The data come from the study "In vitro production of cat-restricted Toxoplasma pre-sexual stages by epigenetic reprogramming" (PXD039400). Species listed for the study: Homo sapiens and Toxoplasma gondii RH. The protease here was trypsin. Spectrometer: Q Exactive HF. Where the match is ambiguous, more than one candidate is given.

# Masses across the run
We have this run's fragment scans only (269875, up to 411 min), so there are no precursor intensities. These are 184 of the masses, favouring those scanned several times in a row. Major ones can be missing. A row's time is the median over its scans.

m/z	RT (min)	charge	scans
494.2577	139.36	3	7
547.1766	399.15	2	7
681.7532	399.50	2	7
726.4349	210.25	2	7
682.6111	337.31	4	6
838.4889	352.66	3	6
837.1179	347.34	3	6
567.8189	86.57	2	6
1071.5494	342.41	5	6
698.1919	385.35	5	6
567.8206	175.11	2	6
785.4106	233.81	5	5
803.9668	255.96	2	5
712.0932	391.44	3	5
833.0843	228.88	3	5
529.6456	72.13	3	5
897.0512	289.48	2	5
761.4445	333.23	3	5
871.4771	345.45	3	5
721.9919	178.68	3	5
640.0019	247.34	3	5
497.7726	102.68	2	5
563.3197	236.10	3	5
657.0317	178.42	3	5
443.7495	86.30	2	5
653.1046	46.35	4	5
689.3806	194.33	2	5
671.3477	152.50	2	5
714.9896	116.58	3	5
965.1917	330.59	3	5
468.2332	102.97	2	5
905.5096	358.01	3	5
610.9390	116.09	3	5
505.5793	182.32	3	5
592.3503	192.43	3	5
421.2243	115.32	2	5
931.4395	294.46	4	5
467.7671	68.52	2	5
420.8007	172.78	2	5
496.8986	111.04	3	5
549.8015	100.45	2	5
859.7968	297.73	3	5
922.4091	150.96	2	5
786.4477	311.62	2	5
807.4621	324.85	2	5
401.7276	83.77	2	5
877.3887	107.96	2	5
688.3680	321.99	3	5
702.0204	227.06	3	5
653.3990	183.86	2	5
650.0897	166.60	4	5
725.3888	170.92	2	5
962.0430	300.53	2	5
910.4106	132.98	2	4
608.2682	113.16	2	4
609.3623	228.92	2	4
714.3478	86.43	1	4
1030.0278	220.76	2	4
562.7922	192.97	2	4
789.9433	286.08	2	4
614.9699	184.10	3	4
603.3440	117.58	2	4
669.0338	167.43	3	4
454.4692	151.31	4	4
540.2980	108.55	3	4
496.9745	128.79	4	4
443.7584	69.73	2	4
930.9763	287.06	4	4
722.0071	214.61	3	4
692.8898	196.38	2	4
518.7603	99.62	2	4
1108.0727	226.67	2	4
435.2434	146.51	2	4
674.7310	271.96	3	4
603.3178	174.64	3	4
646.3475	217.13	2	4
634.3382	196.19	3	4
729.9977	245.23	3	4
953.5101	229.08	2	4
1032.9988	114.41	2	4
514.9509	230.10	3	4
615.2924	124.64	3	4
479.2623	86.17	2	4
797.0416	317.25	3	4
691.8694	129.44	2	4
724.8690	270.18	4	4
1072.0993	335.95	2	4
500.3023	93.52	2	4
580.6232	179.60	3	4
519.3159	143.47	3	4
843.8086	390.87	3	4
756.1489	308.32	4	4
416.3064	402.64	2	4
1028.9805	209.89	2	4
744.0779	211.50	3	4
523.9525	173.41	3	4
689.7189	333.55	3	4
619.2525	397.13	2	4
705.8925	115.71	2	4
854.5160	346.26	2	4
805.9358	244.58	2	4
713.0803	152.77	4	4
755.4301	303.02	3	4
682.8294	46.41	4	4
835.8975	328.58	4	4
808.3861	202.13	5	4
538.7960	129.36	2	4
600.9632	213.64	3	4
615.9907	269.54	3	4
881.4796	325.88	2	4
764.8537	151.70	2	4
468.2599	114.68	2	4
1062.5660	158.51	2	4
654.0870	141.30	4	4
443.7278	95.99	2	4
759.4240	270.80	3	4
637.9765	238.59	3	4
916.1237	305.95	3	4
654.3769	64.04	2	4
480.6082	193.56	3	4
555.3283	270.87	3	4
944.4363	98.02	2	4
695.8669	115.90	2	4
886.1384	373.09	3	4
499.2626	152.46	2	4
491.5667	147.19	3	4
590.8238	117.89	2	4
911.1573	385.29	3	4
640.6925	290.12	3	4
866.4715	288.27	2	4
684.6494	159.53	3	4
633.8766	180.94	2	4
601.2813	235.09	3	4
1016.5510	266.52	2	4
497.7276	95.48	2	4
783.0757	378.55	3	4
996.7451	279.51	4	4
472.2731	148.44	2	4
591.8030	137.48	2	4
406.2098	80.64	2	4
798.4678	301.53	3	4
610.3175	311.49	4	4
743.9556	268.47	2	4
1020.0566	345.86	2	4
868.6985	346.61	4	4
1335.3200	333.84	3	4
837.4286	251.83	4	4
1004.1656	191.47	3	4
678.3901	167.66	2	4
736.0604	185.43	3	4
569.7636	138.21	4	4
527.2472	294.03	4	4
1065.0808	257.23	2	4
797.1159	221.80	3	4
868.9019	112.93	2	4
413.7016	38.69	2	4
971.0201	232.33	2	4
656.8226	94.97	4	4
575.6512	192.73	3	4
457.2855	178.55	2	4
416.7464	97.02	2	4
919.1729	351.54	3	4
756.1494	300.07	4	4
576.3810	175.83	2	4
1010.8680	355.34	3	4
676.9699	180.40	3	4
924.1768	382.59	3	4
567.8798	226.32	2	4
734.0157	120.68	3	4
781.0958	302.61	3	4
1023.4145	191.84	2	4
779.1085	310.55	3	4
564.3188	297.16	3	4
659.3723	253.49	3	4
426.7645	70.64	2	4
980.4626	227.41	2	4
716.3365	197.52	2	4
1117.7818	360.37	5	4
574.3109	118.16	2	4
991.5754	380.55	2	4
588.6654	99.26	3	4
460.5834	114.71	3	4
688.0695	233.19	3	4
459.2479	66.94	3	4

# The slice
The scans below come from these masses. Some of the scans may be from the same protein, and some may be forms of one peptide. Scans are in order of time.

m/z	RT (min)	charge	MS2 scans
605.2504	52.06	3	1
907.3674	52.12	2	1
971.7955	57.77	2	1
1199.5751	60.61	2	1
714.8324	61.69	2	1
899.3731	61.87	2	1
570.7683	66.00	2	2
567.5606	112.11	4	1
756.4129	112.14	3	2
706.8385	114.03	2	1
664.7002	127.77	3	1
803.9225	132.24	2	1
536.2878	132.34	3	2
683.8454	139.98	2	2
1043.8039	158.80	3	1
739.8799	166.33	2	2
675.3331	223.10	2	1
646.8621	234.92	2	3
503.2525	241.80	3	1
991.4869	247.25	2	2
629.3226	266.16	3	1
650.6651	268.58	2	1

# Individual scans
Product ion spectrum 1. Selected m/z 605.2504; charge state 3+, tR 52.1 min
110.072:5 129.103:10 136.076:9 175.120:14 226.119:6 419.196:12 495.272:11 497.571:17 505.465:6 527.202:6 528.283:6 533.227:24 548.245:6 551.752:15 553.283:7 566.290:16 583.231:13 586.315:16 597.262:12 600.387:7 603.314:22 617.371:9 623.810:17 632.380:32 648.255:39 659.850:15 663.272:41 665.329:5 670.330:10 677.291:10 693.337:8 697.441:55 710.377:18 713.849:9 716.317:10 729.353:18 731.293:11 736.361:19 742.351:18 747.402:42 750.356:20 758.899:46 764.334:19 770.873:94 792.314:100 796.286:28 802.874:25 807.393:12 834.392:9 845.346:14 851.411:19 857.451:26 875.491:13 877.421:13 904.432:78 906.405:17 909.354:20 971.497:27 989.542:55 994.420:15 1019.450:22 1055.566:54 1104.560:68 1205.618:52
Proposed peptide: DFREDELNM(ox)DNEDR (99%)
Fragment annotation: 792.314 -> b6; 663.272 -> b5; 648.255 -> y5; 533.227 -> y4; 1019.450 -> b8; 909.354 -> y7; 175.120 -> y1; 419.196 -> b3; 731.293 -> y6-64; 548.245 -> b4

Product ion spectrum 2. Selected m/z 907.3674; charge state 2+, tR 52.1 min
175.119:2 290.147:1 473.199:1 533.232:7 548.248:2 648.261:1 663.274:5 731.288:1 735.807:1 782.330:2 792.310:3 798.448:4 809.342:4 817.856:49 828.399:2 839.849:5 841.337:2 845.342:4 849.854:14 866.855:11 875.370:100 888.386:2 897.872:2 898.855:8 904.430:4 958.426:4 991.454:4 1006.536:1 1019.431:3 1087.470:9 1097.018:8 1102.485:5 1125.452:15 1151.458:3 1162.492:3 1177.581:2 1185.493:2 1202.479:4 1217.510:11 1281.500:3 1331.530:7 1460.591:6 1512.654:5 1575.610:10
The same neutral mass as scan 1, at another charge and at about the same time. Shared peaks include that scan's b4, b5, b6, b8, y1, y4 and y5.
Proposed peptide: DFREDELNM(ox)DNEDR (99%)
Fragment annotation: 875.370 -> prec-64^2; 817.856 -> y13-64^2; 849.854 -> y13^2; 1217.510 -> b10-64; 1087.470 -> y9-64; 898.855 -> prec-17^2; 533.232 -> y4; 1331.530 -> y11-64; 1460.591 -> b12-64; 663.274 -> b5; 1102.485 -> b9-64; 991.454 -> a8; 958.426 -> y8-64; 845.342 -> y7-64; 1151.458 -> y9; 1019.431 -> b8; 792.310 -> b6; 1281.500 -> b10; 841.337 -> y13-17^2; 548.248 -> b4; 175.119 -> y1; 888.386 -> b7-17; 648.261 -> y5; 290.147 -> y2

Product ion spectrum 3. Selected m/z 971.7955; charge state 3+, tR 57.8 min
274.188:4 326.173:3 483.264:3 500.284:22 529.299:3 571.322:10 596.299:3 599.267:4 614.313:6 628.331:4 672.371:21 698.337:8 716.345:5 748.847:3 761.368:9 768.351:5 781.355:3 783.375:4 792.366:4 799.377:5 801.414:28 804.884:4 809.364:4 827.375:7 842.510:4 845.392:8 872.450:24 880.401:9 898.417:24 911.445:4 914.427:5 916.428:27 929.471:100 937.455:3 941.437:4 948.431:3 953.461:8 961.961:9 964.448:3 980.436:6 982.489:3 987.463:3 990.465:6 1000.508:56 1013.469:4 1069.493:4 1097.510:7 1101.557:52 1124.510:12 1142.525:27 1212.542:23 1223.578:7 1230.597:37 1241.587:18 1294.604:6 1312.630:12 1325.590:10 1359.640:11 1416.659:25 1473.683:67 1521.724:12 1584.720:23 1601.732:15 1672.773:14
Proposed peptide: EEEKTVEAPEVAQGGEETAGAETAPEVR (99%)
Fragment annotation: 929.471 -> y9; 1473.683 -> y15; 1000.508 -> y10; 1101.557 -> y11; 1230.597 -> y12; 801.414 -> y7; 1142.525 -> b10; 916.428 -> b8; 1416.659 -> y14; 872.450 -> y8; 898.417 -> b8-18; 1584.720 -> y16-17; 500.284 -> y4; 672.371 -> y6; 1241.587 -> b11; 1601.732 -> y16; 1672.773 -> y17; 1312.630 -> b12; 1124.510 -> b10-18; 1359.640 -> y13; 571.322 -> y5; 845.392 -> b7; 698.337 -> b6-18; 1223.578 -> b11-18; 827.375 -> b7-18; 990.465 -> y20-18^2; 716.345 -> b6; 599.267 -> b5-18; 274.188 -> y2; 792.366 -> y16-18^2; 948.431 -> b18-18^2; 982.489 -> y10-18; 326.173 -> internal-PEV

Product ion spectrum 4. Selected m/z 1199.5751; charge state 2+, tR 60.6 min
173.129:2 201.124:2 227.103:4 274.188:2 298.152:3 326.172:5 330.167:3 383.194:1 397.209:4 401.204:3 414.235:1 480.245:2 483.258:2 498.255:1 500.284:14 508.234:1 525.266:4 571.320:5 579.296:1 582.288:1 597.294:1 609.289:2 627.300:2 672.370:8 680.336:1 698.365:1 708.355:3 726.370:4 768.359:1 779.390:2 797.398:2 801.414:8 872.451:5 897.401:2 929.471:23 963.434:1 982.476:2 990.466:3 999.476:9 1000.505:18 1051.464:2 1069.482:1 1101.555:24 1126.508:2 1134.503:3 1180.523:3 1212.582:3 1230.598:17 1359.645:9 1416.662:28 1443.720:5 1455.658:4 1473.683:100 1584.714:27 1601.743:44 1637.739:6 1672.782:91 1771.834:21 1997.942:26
Relative to scan 3, the neutral mass is about 515.23 Da lighter. The peaks in common include scan 3's y10, y11, y12, y13, y14, y15, y16 and y17. Shifted by that mass: that scan's b7 to 330.167 (b3 here), b8 to 401.204 (b4 here), b10 to 627.300 (b6 here), b11 to 726.370 (b7 here), b12 to 797.398 (b8 here).
Proposed peptide: TVEAPEVAQGGEETAGAETAPEVR (99%)
Fragment annotation: 1473.683 -> y15; 1672.782 -> y17; 1601.743 -> y16; 1416.662 -> y14; 1584.714 -> y16-17; 1997.942 -> y20; 1101.555 -> y11; 929.471 -> y9; 1771.834 -> y18; 1000.505 -> y10; 1230.598 -> y12; 500.284 -> y4; 1359.645 -> y13; 999.476 -> y20^2; 672.370 -> y6; 801.414 -> y7; 326.172 -> internal-PEV; 571.320 -> y5; 872.451 -> y8; 525.266 -> internal-PEVAQ; 397.209 -> internal-VEAP; 726.370 -> b7; 227.103 -> internal-PE; 330.167 -> b3; 708.355 -> b7-18; 401.204 -> b4; 1212.582 -> y12-18; 990.466 -> y20-18^2; 609.289 -> b6-18; 627.300 -> b6; 274.188 -> y2; 779.390 -> b8-18; 982.476 -> b10; 201.124 -> b2; 797.398 -> b8; 483.258 -> y4-17; 480.245 -> b5-18; 173.129 -> a2; 498.255 -> b5; 582.288 -> internal-PEVAQG; 383.194 -> b4-18

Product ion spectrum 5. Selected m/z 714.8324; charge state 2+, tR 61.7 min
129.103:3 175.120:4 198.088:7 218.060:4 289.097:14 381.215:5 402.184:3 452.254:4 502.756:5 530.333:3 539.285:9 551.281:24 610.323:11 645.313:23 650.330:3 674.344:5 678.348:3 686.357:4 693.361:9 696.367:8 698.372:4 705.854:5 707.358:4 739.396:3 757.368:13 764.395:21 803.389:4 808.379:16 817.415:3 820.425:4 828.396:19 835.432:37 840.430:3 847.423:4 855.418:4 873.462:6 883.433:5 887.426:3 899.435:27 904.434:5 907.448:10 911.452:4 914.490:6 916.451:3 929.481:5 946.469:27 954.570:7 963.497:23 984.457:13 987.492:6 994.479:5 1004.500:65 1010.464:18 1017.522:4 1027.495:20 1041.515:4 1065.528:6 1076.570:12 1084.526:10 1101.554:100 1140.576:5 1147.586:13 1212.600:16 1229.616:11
Proposed peptide: GC(cam)ALQAAM(ox)ASASFK (90%)
Fragment annotation: 835.432 -> y9-64; 899.435 -> y9; 963.497 -> y10-64; 764.395 -> y8-64; 1027.495 -> y10; 828.396 -> y8; 1010.464 -> y10-17; 289.097 -> b3; 984.457 -> b11-64; 610.323 -> y6; 539.285 -> y5; 693.361 -> y7-64; 1140.576 -> y11; 381.215 -> y3; 218.060 -> b2; 452.254 -> y4; 129.103 -> y1-18; 402.184 -> b4
Further peaks fit a co-eluting peptide: TPQPPVYPMNAGR (2+), giving 175.120 -> y1; 645.313 -> y6; 808.379 -> y7; 907.448 -> y8; 1004.500 -> y9; 1101.554 -> y10; 1229.616 -> y11

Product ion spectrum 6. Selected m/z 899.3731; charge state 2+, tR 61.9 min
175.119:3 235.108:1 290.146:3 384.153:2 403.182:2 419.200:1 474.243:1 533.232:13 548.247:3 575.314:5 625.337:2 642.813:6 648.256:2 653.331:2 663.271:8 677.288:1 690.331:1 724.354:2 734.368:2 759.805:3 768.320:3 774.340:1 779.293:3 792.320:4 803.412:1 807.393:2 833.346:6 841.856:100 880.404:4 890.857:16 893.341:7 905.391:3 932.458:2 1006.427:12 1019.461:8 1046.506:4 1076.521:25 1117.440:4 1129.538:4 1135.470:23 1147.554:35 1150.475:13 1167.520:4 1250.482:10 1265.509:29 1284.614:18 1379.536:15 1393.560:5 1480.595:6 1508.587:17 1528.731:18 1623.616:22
Against scan 2, the neutral mass is about 15.99 Da lighter. Shared peaks include that scan's b4, b5, b6, y1, y2, y4 and y5. Shifted by that mass, divided by the ion's charge: that scan's b10 to 1265.509, y9 to 1135.470, y13^2 to 841.856.
Proposed peptide: DFREDELNMDNEDR (99%)
Fragment annotation: 841.856 -> y13^2; 1265.509 -> b10; 1135.470 -> y9; 1623.616 -> b13; 1508.587 -> b12; 890.857 -> prec-17^2; 1379.536 -> b11; 1150.475 -> b9; 533.232 -> y4; 1006.427 -> y8; 1250.482 -> y10; 663.271 -> b5; 1019.461 -> b8; 893.341 -> y7; 833.346 -> y13-17^2; 1480.595 -> a12; 792.320 -> b6; 1117.440 -> y9-18; 905.391 -> b7; 548.247 -> b4; 175.119 -> y1; 779.293 -> y6; 768.320 -> y12^2; 759.805 -> y12-17^2; 290.146 -> y2; 648.256 -> y5; 235.108 -> a2; 419.200 -> b3

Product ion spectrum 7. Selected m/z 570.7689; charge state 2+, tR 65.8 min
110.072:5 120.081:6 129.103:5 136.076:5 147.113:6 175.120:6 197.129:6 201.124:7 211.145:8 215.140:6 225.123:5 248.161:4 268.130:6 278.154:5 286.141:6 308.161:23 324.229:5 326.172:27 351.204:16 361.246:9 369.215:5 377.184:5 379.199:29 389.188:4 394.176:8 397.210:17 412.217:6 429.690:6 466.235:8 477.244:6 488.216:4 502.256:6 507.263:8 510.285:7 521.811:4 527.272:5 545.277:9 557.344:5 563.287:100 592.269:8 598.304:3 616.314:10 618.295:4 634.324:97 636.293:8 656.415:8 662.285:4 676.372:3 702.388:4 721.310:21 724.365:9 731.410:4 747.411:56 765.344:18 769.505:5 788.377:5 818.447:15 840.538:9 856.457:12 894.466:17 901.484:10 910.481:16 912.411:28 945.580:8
Proposed peptide: EVFEELC(cam)SK (90%)
Fragment annotation: 912.411 -> y7; 765.344 -> y6; 394.176 -> y3; 507.263 -> y4; 636.293 -> y5; 201.124 -> a2; 120.081 -> imm(F); 147.113 -> y1; 129.103 -> y1-18; 618.295 -> y5-18

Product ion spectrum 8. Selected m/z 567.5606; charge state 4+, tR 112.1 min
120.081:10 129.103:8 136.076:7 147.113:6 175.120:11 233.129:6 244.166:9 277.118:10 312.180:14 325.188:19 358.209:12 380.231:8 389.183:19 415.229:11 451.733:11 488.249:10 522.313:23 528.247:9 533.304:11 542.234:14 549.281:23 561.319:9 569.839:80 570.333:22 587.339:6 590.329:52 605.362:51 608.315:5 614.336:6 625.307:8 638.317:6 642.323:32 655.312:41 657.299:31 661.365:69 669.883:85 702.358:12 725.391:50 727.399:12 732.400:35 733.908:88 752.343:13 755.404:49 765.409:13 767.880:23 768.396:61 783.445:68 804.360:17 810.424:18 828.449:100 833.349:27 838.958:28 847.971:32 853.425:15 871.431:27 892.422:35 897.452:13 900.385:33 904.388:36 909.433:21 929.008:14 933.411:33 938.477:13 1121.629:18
Proposed peptide: VDVPYQVQEAPGRPTTLQLR (90%)
Fragment annotation: 733.908 -> y13^2; 669.883 -> y12^2; 569.839 -> y10^2; 661.365 -> y12-17^2; 783.445 -> y14^2; 605.362 -> y11^2; 725.391 -> y13-17^2; 838.958 -> y15-17^2; 389.183 -> internal-PYQ; 810.424 -> b15-18^2; 929.008 -> y16^2; 702.358 -> b6; 175.120 -> y1; 561.319 -> y10-17^2; 380.231 -> y10^3; 136.076 -> imm(Y)

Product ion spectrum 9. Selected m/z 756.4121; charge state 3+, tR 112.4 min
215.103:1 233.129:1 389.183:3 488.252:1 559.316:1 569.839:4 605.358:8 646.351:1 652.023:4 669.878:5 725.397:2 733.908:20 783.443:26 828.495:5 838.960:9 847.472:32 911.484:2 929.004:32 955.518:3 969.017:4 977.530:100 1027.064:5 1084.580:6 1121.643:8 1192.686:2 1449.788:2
Same neutral mass as scan 8, at another charge and at about the same time. Recurring here: that scan's y10^2, y11^2, y12^2, y13^2, y14^2 and y16^2.
Proposed peptide: VDVPYQVQEAPGRPTTLQLR (99%)
Fragment annotation: 977.530 -> y17^2; 847.472 -> y15^2; 929.004 -> y16^2; 783.443 -> y14^2; 733.908 -> y13^2; 838.960 -> y15-17^2; 1121.643 -> y10-17; 605.358 -> y11^2; 1084.580 -> y19^2; 669.878 -> y12^2; 1027.064 -> y18^2; 828.495 -> y7; 652.023 -> y17^3; 969.017 -> y17-17^2; 569.839 -> y10^2; 389.183 -> internal-PYQ; 725.397 -> y13-17^2; 1192.686 -> y11-17; 1449.788 -> y13-17; 488.252 -> internal-VPYQ; 215.103 -> b2

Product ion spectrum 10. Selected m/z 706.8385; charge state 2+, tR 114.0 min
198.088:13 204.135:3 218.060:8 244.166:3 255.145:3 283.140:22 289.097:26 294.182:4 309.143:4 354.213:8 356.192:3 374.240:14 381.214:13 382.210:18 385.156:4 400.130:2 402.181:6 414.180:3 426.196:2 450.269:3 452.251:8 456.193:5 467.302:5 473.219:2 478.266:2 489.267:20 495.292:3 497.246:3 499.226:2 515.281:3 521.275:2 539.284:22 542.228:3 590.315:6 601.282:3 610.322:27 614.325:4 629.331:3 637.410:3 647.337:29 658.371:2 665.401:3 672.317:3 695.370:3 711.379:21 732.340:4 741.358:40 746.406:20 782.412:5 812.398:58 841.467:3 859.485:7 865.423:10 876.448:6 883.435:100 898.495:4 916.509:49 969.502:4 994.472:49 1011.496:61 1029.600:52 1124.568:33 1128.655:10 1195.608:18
Relative to scan 5, the neutral mass is about 15.99 Da lighter. Shared peaks include that scan's b2, b3, b4, y3, y4, y5 and y6. Shifted by that mass: scan 5's y8 to 812.398, y9 to 883.435, y10 to 1011.496.
Proposed peptide: GC(cam)ALQAAMASASFK (99%)
Fragment annotation: 883.435 -> y9; 1011.496 -> y10; 812.398 -> y8; 994.472 -> y10-17; 741.358 -> y7; 610.322 -> y6; 289.097 -> b3; 539.284 -> y5; 1195.608 -> y12; 381.214 -> y3; 865.423 -> y9-18; 452.251 -> y4; 218.060 -> b2; 402.181 -> b4; 294.182 -> y2; 497.246 -> y10-18^2; 672.317 -> b7; 601.282 -> b6; 521.275 -> y5-18; 473.219 -> internal-C(cam)ALQ

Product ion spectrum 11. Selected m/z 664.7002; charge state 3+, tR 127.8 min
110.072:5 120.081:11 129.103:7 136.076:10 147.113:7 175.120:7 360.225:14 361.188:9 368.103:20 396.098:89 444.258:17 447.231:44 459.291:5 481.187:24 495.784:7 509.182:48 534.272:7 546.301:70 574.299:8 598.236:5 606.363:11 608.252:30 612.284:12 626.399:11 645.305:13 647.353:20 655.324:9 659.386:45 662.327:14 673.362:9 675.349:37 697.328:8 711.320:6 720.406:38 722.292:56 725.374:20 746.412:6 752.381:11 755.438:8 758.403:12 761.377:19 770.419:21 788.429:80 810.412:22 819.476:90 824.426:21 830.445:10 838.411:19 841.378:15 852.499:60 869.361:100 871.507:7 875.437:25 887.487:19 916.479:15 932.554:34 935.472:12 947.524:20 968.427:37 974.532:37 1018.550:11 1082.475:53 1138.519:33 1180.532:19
Proposed peptide: SGLKKEDLFSVEIVGGGTR (99%)
Fragment annotation: 788.429 -> y8; 546.301 -> y6; 659.386 -> y7; 447.231 -> y5; 974.532 -> y10; 675.349 -> y13^2; 770.419 -> y8-18; 887.487 -> y9; 444.258 -> y9^2; 758.403 -> b7; 1018.550 -> b9; 120.081 -> imm(F); 830.445 -> b16^2; 175.120 -> y1

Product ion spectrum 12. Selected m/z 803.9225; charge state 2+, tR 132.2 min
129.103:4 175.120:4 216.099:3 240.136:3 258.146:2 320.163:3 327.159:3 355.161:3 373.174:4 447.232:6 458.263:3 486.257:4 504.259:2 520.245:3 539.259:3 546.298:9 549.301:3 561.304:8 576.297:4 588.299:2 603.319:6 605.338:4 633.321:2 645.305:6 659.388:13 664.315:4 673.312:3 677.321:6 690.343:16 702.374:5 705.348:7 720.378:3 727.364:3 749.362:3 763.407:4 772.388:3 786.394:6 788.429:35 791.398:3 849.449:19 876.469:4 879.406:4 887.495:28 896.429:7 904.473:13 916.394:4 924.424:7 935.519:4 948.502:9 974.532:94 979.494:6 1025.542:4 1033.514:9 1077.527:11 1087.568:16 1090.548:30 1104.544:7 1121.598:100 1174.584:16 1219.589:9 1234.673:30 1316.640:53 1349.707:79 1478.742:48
Against scan 11, this peptide measures about 385.25 Da lighter. Shared peaks include that scan's y1, y5, y6, y7, y8, y9 and y10.
Proposed peptide: KEDLFSVEIVGGGTR (90%)
Fragment annotation: 1121.598 -> y11; 974.532 -> y10; 1349.707 -> y13; 1478.742 -> y14; 788.429 -> y8; 1234.673 -> y12; 887.495 -> y9; 659.388 -> y7; 546.298 -> y6; 561.304 -> y11^2; 447.232 -> y5; 486.257 -> b4; 175.120 -> y1; 373.174 -> b3; 355.161 -> b3-18; 458.263 -> a4; 240.136 -> b2-18; 258.146 -> b2; 633.321 -> b5
Further peaks fit a co-eluting peptide: NTGVVLEHQLPEGETIEGLSER (3+), giving 216.099 -> b2; 690.343 -> y6; 904.473 -> y8; 1033.514 -> y9; 1219.589 -> y11; 1316.640 -> y12

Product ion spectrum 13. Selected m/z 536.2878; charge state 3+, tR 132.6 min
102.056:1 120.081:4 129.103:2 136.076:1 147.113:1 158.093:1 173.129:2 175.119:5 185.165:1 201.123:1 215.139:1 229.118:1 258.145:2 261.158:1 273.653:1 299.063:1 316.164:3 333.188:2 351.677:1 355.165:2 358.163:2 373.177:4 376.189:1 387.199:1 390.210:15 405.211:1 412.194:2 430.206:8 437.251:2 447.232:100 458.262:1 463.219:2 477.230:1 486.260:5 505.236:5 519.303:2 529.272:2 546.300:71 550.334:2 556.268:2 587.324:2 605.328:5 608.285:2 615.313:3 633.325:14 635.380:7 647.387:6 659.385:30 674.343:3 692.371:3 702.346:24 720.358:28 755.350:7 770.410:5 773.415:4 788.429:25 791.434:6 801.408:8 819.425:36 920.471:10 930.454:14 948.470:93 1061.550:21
The same neutral mass as scan 12, at another charge and at about the same time. The peaks in common include scan 12's b2, b4, b5, y1, y5, y6, y7 and y8.
Proposed peptide: KEDLFSVEIVGGGTR (99%)
Fragment annotation: 447.232 -> y5; 948.470 -> b8; 546.300 -> y6; 819.425 -> b7; 659.385 -> y7; 720.358 -> b6; 788.429 -> y8; 702.346 -> b6-18; 1061.550 -> b9; 390.210 -> y4; 633.325 -> b5; 930.454 -> b8-18; 920.471 -> a8; 430.206 -> y5-17; 791.434 -> a7; 605.328 -> a5; 486.260 -> b4; 770.410 -> y8-18; 175.119 -> y1; 120.081 -> imm(F); 615.313 -> b5-18; 316.164 -> y3-17; 529.272 -> y6-17; 355.165 -> b3-18; 333.188 -> y3; 358.163 -> internal-EDL; 258.145 -> b2; 463.219 -> internal-DLFS; 158.093 -> y1-17; 229.118 -> internal-DL; 351.677 -> b6-18^2; 201.123 -> internal-DL-28; 458.262 -> a4; 273.653 -> y6^2; 376.189 -> internal-DLF; 102.056 -> imm(E); 261.158 -> internal-LF

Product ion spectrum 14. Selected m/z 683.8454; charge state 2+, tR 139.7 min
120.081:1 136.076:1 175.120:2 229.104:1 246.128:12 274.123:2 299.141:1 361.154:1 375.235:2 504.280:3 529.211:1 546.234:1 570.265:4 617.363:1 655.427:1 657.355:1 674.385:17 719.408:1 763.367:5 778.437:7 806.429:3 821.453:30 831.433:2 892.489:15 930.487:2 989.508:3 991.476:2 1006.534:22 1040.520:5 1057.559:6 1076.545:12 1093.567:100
Proposed peptide: C(cam)ISNAFGLELSR (99%)
Fragment annotation: 1093.567 -> y10; 821.453 -> y7; 1006.534 -> y9; 674.385 -> y6; 892.489 -> y8; 246.128 -> a2; 1076.545 -> y10-17; 989.508 -> y9-17; 504.280 -> y4; 375.235 -> y3; 274.123 -> b2; 175.120 -> y1; 617.363 -> y5; 546.234 -> b5; 120.081 -> imm(F); 657.355 -> y6-17; 361.154 -> b3; 529.211 -> b5-17

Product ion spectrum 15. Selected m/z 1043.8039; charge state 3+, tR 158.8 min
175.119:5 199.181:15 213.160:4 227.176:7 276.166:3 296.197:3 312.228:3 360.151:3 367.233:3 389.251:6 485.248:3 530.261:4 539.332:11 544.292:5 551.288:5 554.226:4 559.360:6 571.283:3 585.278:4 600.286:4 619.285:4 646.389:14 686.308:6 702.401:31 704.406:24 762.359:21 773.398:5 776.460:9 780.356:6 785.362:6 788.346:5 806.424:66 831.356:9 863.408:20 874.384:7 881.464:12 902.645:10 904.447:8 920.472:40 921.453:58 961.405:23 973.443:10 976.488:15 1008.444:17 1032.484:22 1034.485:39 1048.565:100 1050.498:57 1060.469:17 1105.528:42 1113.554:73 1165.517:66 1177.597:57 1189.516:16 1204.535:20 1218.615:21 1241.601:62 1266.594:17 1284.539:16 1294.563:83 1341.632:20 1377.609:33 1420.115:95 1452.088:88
Proposed peptide: ILSANSETSFHVEC(cam)LM(ox)EDEDC(cam)SGLLTR (90%)
Fragment annotation: 1294.563 -> y11; 1165.517 -> y10; 806.424 -> y7; 921.453 -> y8; 1050.498 -> b10; 1032.484 -> b10-18; 199.181 -> a2; 646.389 -> y6; 227.176 -> b2; 389.251 -> y3; 559.360 -> y5; 175.119 -> y1; 585.278 -> b11-18^2; 296.197 -> b3-18; 276.166 -> y2; 360.151 -> internal-SANS; 367.233 -> b4-18

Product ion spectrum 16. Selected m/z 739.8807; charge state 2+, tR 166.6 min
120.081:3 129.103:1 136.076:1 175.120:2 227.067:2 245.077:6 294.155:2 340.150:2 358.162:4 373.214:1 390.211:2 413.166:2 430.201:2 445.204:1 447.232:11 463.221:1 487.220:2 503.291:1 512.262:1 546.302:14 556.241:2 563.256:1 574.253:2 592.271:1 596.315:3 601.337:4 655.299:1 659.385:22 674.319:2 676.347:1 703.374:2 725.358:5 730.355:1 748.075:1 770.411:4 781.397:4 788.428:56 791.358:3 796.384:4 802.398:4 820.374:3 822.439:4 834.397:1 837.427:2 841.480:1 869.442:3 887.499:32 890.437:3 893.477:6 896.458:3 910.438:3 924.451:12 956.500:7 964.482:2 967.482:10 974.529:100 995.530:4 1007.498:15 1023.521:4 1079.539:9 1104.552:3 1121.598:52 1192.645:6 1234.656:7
Against scan 12, this peptide measures about 128.08 Da lighter. Shared peaks include that scan's y1, y5, y6, y7, y8, y9, y10 and y11.
Proposed peptide: EDLFSVEIVGGGTR (99%)
Fragment annotation: 974.529 -> y10; 788.428 -> y8; 1121.598 -> y11; 887.499 -> y9; 659.385 -> y7; 546.302 -> y6; 447.232 -> y5; 245.077 -> b2; 358.162 -> b3; 770.411 -> y8-18; 120.081 -> imm(F); 820.374 -> b7; 340.150 -> b3-18; 390.211 -> y4; 430.201 -> y5-17; 227.067 -> b2-18; 574.253 -> b5-18; 175.120 -> y1; 487.220 -> b4-18; 463.221 -> internal-DLFS

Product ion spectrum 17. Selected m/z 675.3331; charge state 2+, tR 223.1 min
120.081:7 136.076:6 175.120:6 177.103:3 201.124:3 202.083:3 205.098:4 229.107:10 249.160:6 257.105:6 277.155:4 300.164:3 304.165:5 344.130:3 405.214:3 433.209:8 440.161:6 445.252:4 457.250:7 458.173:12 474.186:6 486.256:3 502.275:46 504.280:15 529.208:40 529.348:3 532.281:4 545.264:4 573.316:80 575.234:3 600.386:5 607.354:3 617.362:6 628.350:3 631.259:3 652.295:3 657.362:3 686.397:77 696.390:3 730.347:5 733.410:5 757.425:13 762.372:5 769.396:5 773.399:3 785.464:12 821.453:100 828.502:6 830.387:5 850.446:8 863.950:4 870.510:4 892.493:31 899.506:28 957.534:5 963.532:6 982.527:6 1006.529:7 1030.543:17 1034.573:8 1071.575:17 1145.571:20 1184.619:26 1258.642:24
Compared with scan 14, this peptide measures about 17.02 Da lighter. Shared peaks include that scan's y1, y4, y5, y7, y8 and y9. Moved by the same mass: scan 14's b3 to 344.130, b5 to 529.208.
Proposed peptide: C(pyrocam)ISNAFGLELSR (70%) or none of these (30%)
Fragment annotation: 821.453 -> y7; 529.208 -> b5; 892.493 -> y8; 504.280 -> y4; 458.173 -> b4; 1006.529 -> y9; 120.081 -> imm(F); 617.362 -> y5; 440.161 -> b4-18; 175.120 -> y1; 344.130 -> b3; 657.362 -> y6-17

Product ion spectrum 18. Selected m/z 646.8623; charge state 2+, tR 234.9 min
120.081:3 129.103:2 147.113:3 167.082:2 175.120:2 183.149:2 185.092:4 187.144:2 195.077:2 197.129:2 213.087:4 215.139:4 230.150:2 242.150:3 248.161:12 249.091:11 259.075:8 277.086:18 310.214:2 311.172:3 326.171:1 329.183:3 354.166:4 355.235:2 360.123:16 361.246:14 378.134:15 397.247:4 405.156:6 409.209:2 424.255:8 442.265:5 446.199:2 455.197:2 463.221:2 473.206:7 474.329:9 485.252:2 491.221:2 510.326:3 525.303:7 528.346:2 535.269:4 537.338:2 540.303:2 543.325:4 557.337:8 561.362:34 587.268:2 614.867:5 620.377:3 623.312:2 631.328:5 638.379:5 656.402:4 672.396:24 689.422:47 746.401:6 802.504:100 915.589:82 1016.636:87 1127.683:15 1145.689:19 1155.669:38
Proposed peptide: M(ox)ETLLQSLLTK (99%)
Fragment annotation: 802.504 -> y7; 1016.636 -> y9; 915.589 -> y8; 689.422 -> y6; 561.362 -> y5; 672.396 -> y6-17; 1145.689 -> y10; 277.086 -> b2; 360.123 -> b3-18; 378.134 -> b3; 361.246 -> y3; 248.161 -> y2; 249.091 -> a2; 474.329 -> y4; 259.075 -> b2-18; 473.206 -> b4-18; 442.265 -> internal-LLQS; 213.087 -> b2-64; 215.139 -> internal-TL; 329.183 -> internal-LQS; 147.113 -> y1; 311.172 -> internal-LQS-18; 242.150 -> internal-LQ; 491.221 -> b4; 129.103 -> y1-18; 463.221 -> a4; 355.235 -> internal-LLQ; 540.303 -> b5-64; 197.129 -> internal-TL-18; 187.144 -> internal-TL-28; 230.150 -> y2-18

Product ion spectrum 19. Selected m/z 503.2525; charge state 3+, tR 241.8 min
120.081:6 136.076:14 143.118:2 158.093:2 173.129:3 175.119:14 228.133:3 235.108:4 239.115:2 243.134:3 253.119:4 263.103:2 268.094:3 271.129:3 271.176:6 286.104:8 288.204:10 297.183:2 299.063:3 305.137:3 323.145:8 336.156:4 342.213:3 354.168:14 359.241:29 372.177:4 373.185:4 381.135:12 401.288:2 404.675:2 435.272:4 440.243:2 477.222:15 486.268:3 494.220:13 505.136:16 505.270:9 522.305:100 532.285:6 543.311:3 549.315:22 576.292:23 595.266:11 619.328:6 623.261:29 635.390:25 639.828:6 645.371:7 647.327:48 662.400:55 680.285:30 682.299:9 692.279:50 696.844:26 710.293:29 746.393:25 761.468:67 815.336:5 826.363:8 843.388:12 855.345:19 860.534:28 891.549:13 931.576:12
Proposed peptide: LNELESYLYALR plus an aluminium ion in place of three protons (+23.958 Da), site not determined (90%)
Fragment annotation: 522.305 -> y4; 692.279 -> b6-18; 710.293 -> b6; 359.241 -> y3; 623.261 -> b5; 635.390 -> y5; 855.345 -> b7-18; 175.119 -> y1; 136.076 -> imm(Y); 494.220 -> b4; 381.135 -> b3; 595.266 -> a5; 288.204 -> y2; 682.299 -> a6; 271.176 -> y2-17; 235.108 -> internal-YA; 228.133 -> b2; 342.213 -> y3-17; 243.134 -> internal-LE; 158.093 -> y1-17

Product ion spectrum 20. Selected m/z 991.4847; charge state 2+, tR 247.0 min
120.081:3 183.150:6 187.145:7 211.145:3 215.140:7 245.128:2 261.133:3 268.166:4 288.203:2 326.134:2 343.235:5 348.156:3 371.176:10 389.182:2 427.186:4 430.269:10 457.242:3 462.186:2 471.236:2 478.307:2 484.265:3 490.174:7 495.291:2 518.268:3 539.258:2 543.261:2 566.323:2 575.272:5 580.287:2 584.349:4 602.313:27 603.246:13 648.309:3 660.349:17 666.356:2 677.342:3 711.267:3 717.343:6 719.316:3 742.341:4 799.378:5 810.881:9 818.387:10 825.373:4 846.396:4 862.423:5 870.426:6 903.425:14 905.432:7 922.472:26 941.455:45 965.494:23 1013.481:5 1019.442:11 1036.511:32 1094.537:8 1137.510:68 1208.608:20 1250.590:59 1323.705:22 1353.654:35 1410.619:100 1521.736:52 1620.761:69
Proposed peptide: TLFPIC(cam)LTW(diox)TDGDSPVK (90%)
Fragment annotation: 1410.619 -> y12; 1620.761 -> y14; 1137.510 -> y10; 1250.590 -> y11; 602.313 -> y6; 1019.442 -> y9-17; 430.269 -> y4; 371.176 -> internal-PIC(cam); 818.387 -> y8; 810.881 -> y14^2; 215.140 -> b2; 187.145 -> a2; 717.343 -> y7; 183.150 -> internal-PI-28; 343.235 -> y3; 120.081 -> imm(F); 211.145 -> internal-PI; 245.128 -> internal-FP

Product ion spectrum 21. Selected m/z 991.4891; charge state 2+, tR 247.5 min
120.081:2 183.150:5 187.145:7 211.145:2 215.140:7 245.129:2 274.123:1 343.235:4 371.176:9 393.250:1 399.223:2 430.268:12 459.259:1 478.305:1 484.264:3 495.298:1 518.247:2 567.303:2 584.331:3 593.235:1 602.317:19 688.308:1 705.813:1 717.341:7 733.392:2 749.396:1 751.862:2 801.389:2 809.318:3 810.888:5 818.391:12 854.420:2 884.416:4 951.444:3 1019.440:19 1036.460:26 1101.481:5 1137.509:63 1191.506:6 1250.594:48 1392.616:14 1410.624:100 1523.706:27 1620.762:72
Same precursor as scan 20. Recurring here: scan 20's y6, y7, y8, y10, y11, y12, y14 and y14^2.
Proposed peptide: TLFPIC(cam)LTW(diox)TDGDSPVK (90%)
Fragment annotation: 1410.624 -> y12; 1620.762 -> y14; 1137.509 -> y10; 1250.594 -> y11; 1523.706 -> y13; 1036.460 -> y9; 602.317 -> y6; 1019.440 -> y9-17; 1392.616 -> y12-18; 818.391 -> y8; 430.268 -> y4; 371.176 -> internal-PIC(cam); 717.341 -> y7; 187.145 -> a2; 215.140 -> b2; 810.888 -> y14^2; 183.150 -> internal-PI-28; 343.235 -> y3; 884.416 -> y15^2; 120.081 -> imm(F); 211.145 -> internal-PI; 518.247 -> internal-FPIC(cam); 245.129 -> internal-FP; 274.123 -> internal-IC(cam); 459.259 -> b4; 705.813 -> y12^2

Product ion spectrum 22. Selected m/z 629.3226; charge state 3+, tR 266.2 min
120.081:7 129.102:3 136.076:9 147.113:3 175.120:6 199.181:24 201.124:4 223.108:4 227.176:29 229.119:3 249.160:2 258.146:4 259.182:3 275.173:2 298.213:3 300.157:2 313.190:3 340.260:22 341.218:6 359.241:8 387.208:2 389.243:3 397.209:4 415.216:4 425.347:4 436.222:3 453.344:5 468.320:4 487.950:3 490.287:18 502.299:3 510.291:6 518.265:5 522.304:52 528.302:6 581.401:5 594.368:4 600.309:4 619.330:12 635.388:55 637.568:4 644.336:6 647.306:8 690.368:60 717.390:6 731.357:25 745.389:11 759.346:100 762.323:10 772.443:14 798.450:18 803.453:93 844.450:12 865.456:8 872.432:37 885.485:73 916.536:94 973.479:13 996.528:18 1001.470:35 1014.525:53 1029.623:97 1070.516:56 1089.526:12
Relative to scan 19, this peptide measures about 378.21 Da heavier. Shared peaks include scan 19's y1, y3, y4 and y5. Shifted by that mass: that scan's b3 to 759.346 (b6 here), b4 to 872.432 (b7 here), b5 to 1001.470 (b8 here).
Proposed peptide: MDRLNELESYLYALR (99%)
Fragment annotation: 759.346 -> b6; 885.485 -> y7; 635.388 -> y5; 1014.525 -> y8; 522.304 -> y4; 872.432 -> b7; 1001.470 -> b8; 731.357 -> a6; 798.450 -> y6; 973.479 -> a8; 136.076 -> imm(Y); 359.241 -> y3; 175.120 -> y1
Further peaks fit a co-eluting peptide: LLLLLAETLEK (2+), giving 147.113 -> y1; 227.176 -> b2; 340.260 -> b3; 389.243 -> y3; 453.344 -> b4; 490.287 -> y4; 619.330 -> y5; 690.368 -> y6; 803.453 -> y7; 916.536 -> y8; 1029.623 -> y9

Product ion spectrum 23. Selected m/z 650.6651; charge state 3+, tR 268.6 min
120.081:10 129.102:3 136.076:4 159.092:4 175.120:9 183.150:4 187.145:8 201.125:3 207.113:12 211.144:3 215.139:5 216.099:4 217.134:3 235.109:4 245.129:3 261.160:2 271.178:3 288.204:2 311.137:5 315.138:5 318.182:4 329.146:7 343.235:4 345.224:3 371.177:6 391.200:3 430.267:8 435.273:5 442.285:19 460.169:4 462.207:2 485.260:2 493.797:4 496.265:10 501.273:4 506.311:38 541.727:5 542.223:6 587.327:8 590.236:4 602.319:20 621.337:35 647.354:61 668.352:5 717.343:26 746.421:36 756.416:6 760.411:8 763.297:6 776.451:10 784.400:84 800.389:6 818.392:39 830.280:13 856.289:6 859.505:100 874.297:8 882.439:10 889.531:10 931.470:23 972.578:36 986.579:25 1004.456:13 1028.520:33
Relative to scan 20, this peptide measures about 31.98 Da lighter. Shared peaks include that scan's b2, y3, y4, y6, y7 and y8.
Proposed peptide: TLFPIC(cam)LTWTDGDSPVK (90%)
Fragment annotation: 818.392 -> y8; 717.343 -> y7; 602.319 -> y6; 120.081 -> imm(F); 430.267 -> y4; 187.145 -> a2; 215.139 -> b2; 343.235 -> y3; 159.092 -> imm(W); 129.102 -> y1-18

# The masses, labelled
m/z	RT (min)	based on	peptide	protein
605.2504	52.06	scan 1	DFREDELNM(ox)DNEDR	DnaK family protein (A0A7J6JTV8)
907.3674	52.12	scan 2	DFREDELNM(ox)DNEDR	DnaK family protein (A0A7J6JTV8)
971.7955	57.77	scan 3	EEEKTVEAPEVAQGGEETAGAETAPEVR	DnaK family protein (A0A7J6JTV8)
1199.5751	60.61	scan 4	TVEAPEVAQGGEETAGAETAPEVR	DnaK family protein (A0A7J6JTV8)
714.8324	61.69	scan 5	GC(cam)ALQAAM(ox)ASASFK	DnaK family protein (A0A7J6JTV8)
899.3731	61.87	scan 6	DFREDELNMDNEDR	DnaK family protein (A0A7J6JTV8)
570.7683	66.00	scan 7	EVFEELC(cam)SK	DnaK family protein (A0A7J6JTV8)
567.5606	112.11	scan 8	VDVPYQVQEAPGRPTTLQLR	DnaK family protein (A0A7J6JTV8)
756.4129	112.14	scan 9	VDVPYQVQEAPGRPTTLQLR	DnaK family protein (A0A7J6JTV8)
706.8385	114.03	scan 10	GC(cam)ALQAAMASASFK	DnaK family protein (A0A7J6JTV8)
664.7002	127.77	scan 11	SGLKKEDLFSVEIVGGGTR	DnaK family protein (A0A7J6JTV8)
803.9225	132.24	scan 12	KEDLFSVEIVGGGTR	DnaK family protein (A0A7J6JTV8)
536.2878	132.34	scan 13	KEDLFSVEIVGGGTR	DnaK family protein (A0A7J6JTV8)
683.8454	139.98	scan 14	C(cam)ISNAFGLELSR	DnaK family protein (A0A7J6JTV8)
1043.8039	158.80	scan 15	ILSANSETSFHVEC(cam)LM(ox)EDEDC(cam)SGLLTR	DnaK family protein (A0A7J6JTV8)
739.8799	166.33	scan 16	EDLFSVEIVGGGTR	DnaK family protein (A0A7J6JTV8)
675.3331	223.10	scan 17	C(pyrocam)ISNAFGLELSR (uncertain)	DnaK family protein (A0A7J6JTV8), if the peptide is right
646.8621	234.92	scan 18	M(ox)ETLLQSLLTK	DnaK family protein (A0A7J6JTV8)
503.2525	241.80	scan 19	LNELESYLYALR with an aluminium ion in place of three protons (+23.958 Da) (unlocalised)	DnaK family protein (A0A7J6JTV8)
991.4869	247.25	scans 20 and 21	TLFPIC(cam)LTW(diox)TDGDSPVK	DnaK family protein (A0A7J6JTV8)
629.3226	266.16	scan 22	MDRLNELESYLYALR	DnaK family protein (A0A7J6JTV8)
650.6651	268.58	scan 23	TLFPIC(cam)LTWTDGDSPVK	DnaK family protein (A0A7J6JTV8)

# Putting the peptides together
- Scans 1, 2, 3, 4, 5, 6, 7, 8, 9, 10, 11, 12, 13, 14, 15, 16, 18, 19, 20, 21, 22 and 23: 15 peptides of DnaK family protein (TGRH88_058250, A0A7J6JTV8, Toxoplasma gondii). These scans cover residues 278-313, 319-348, 355-366, 377-390, 400-416, 527-554, 562-595 and 601-615 of its 818 residues. Scan 17 may belong here too.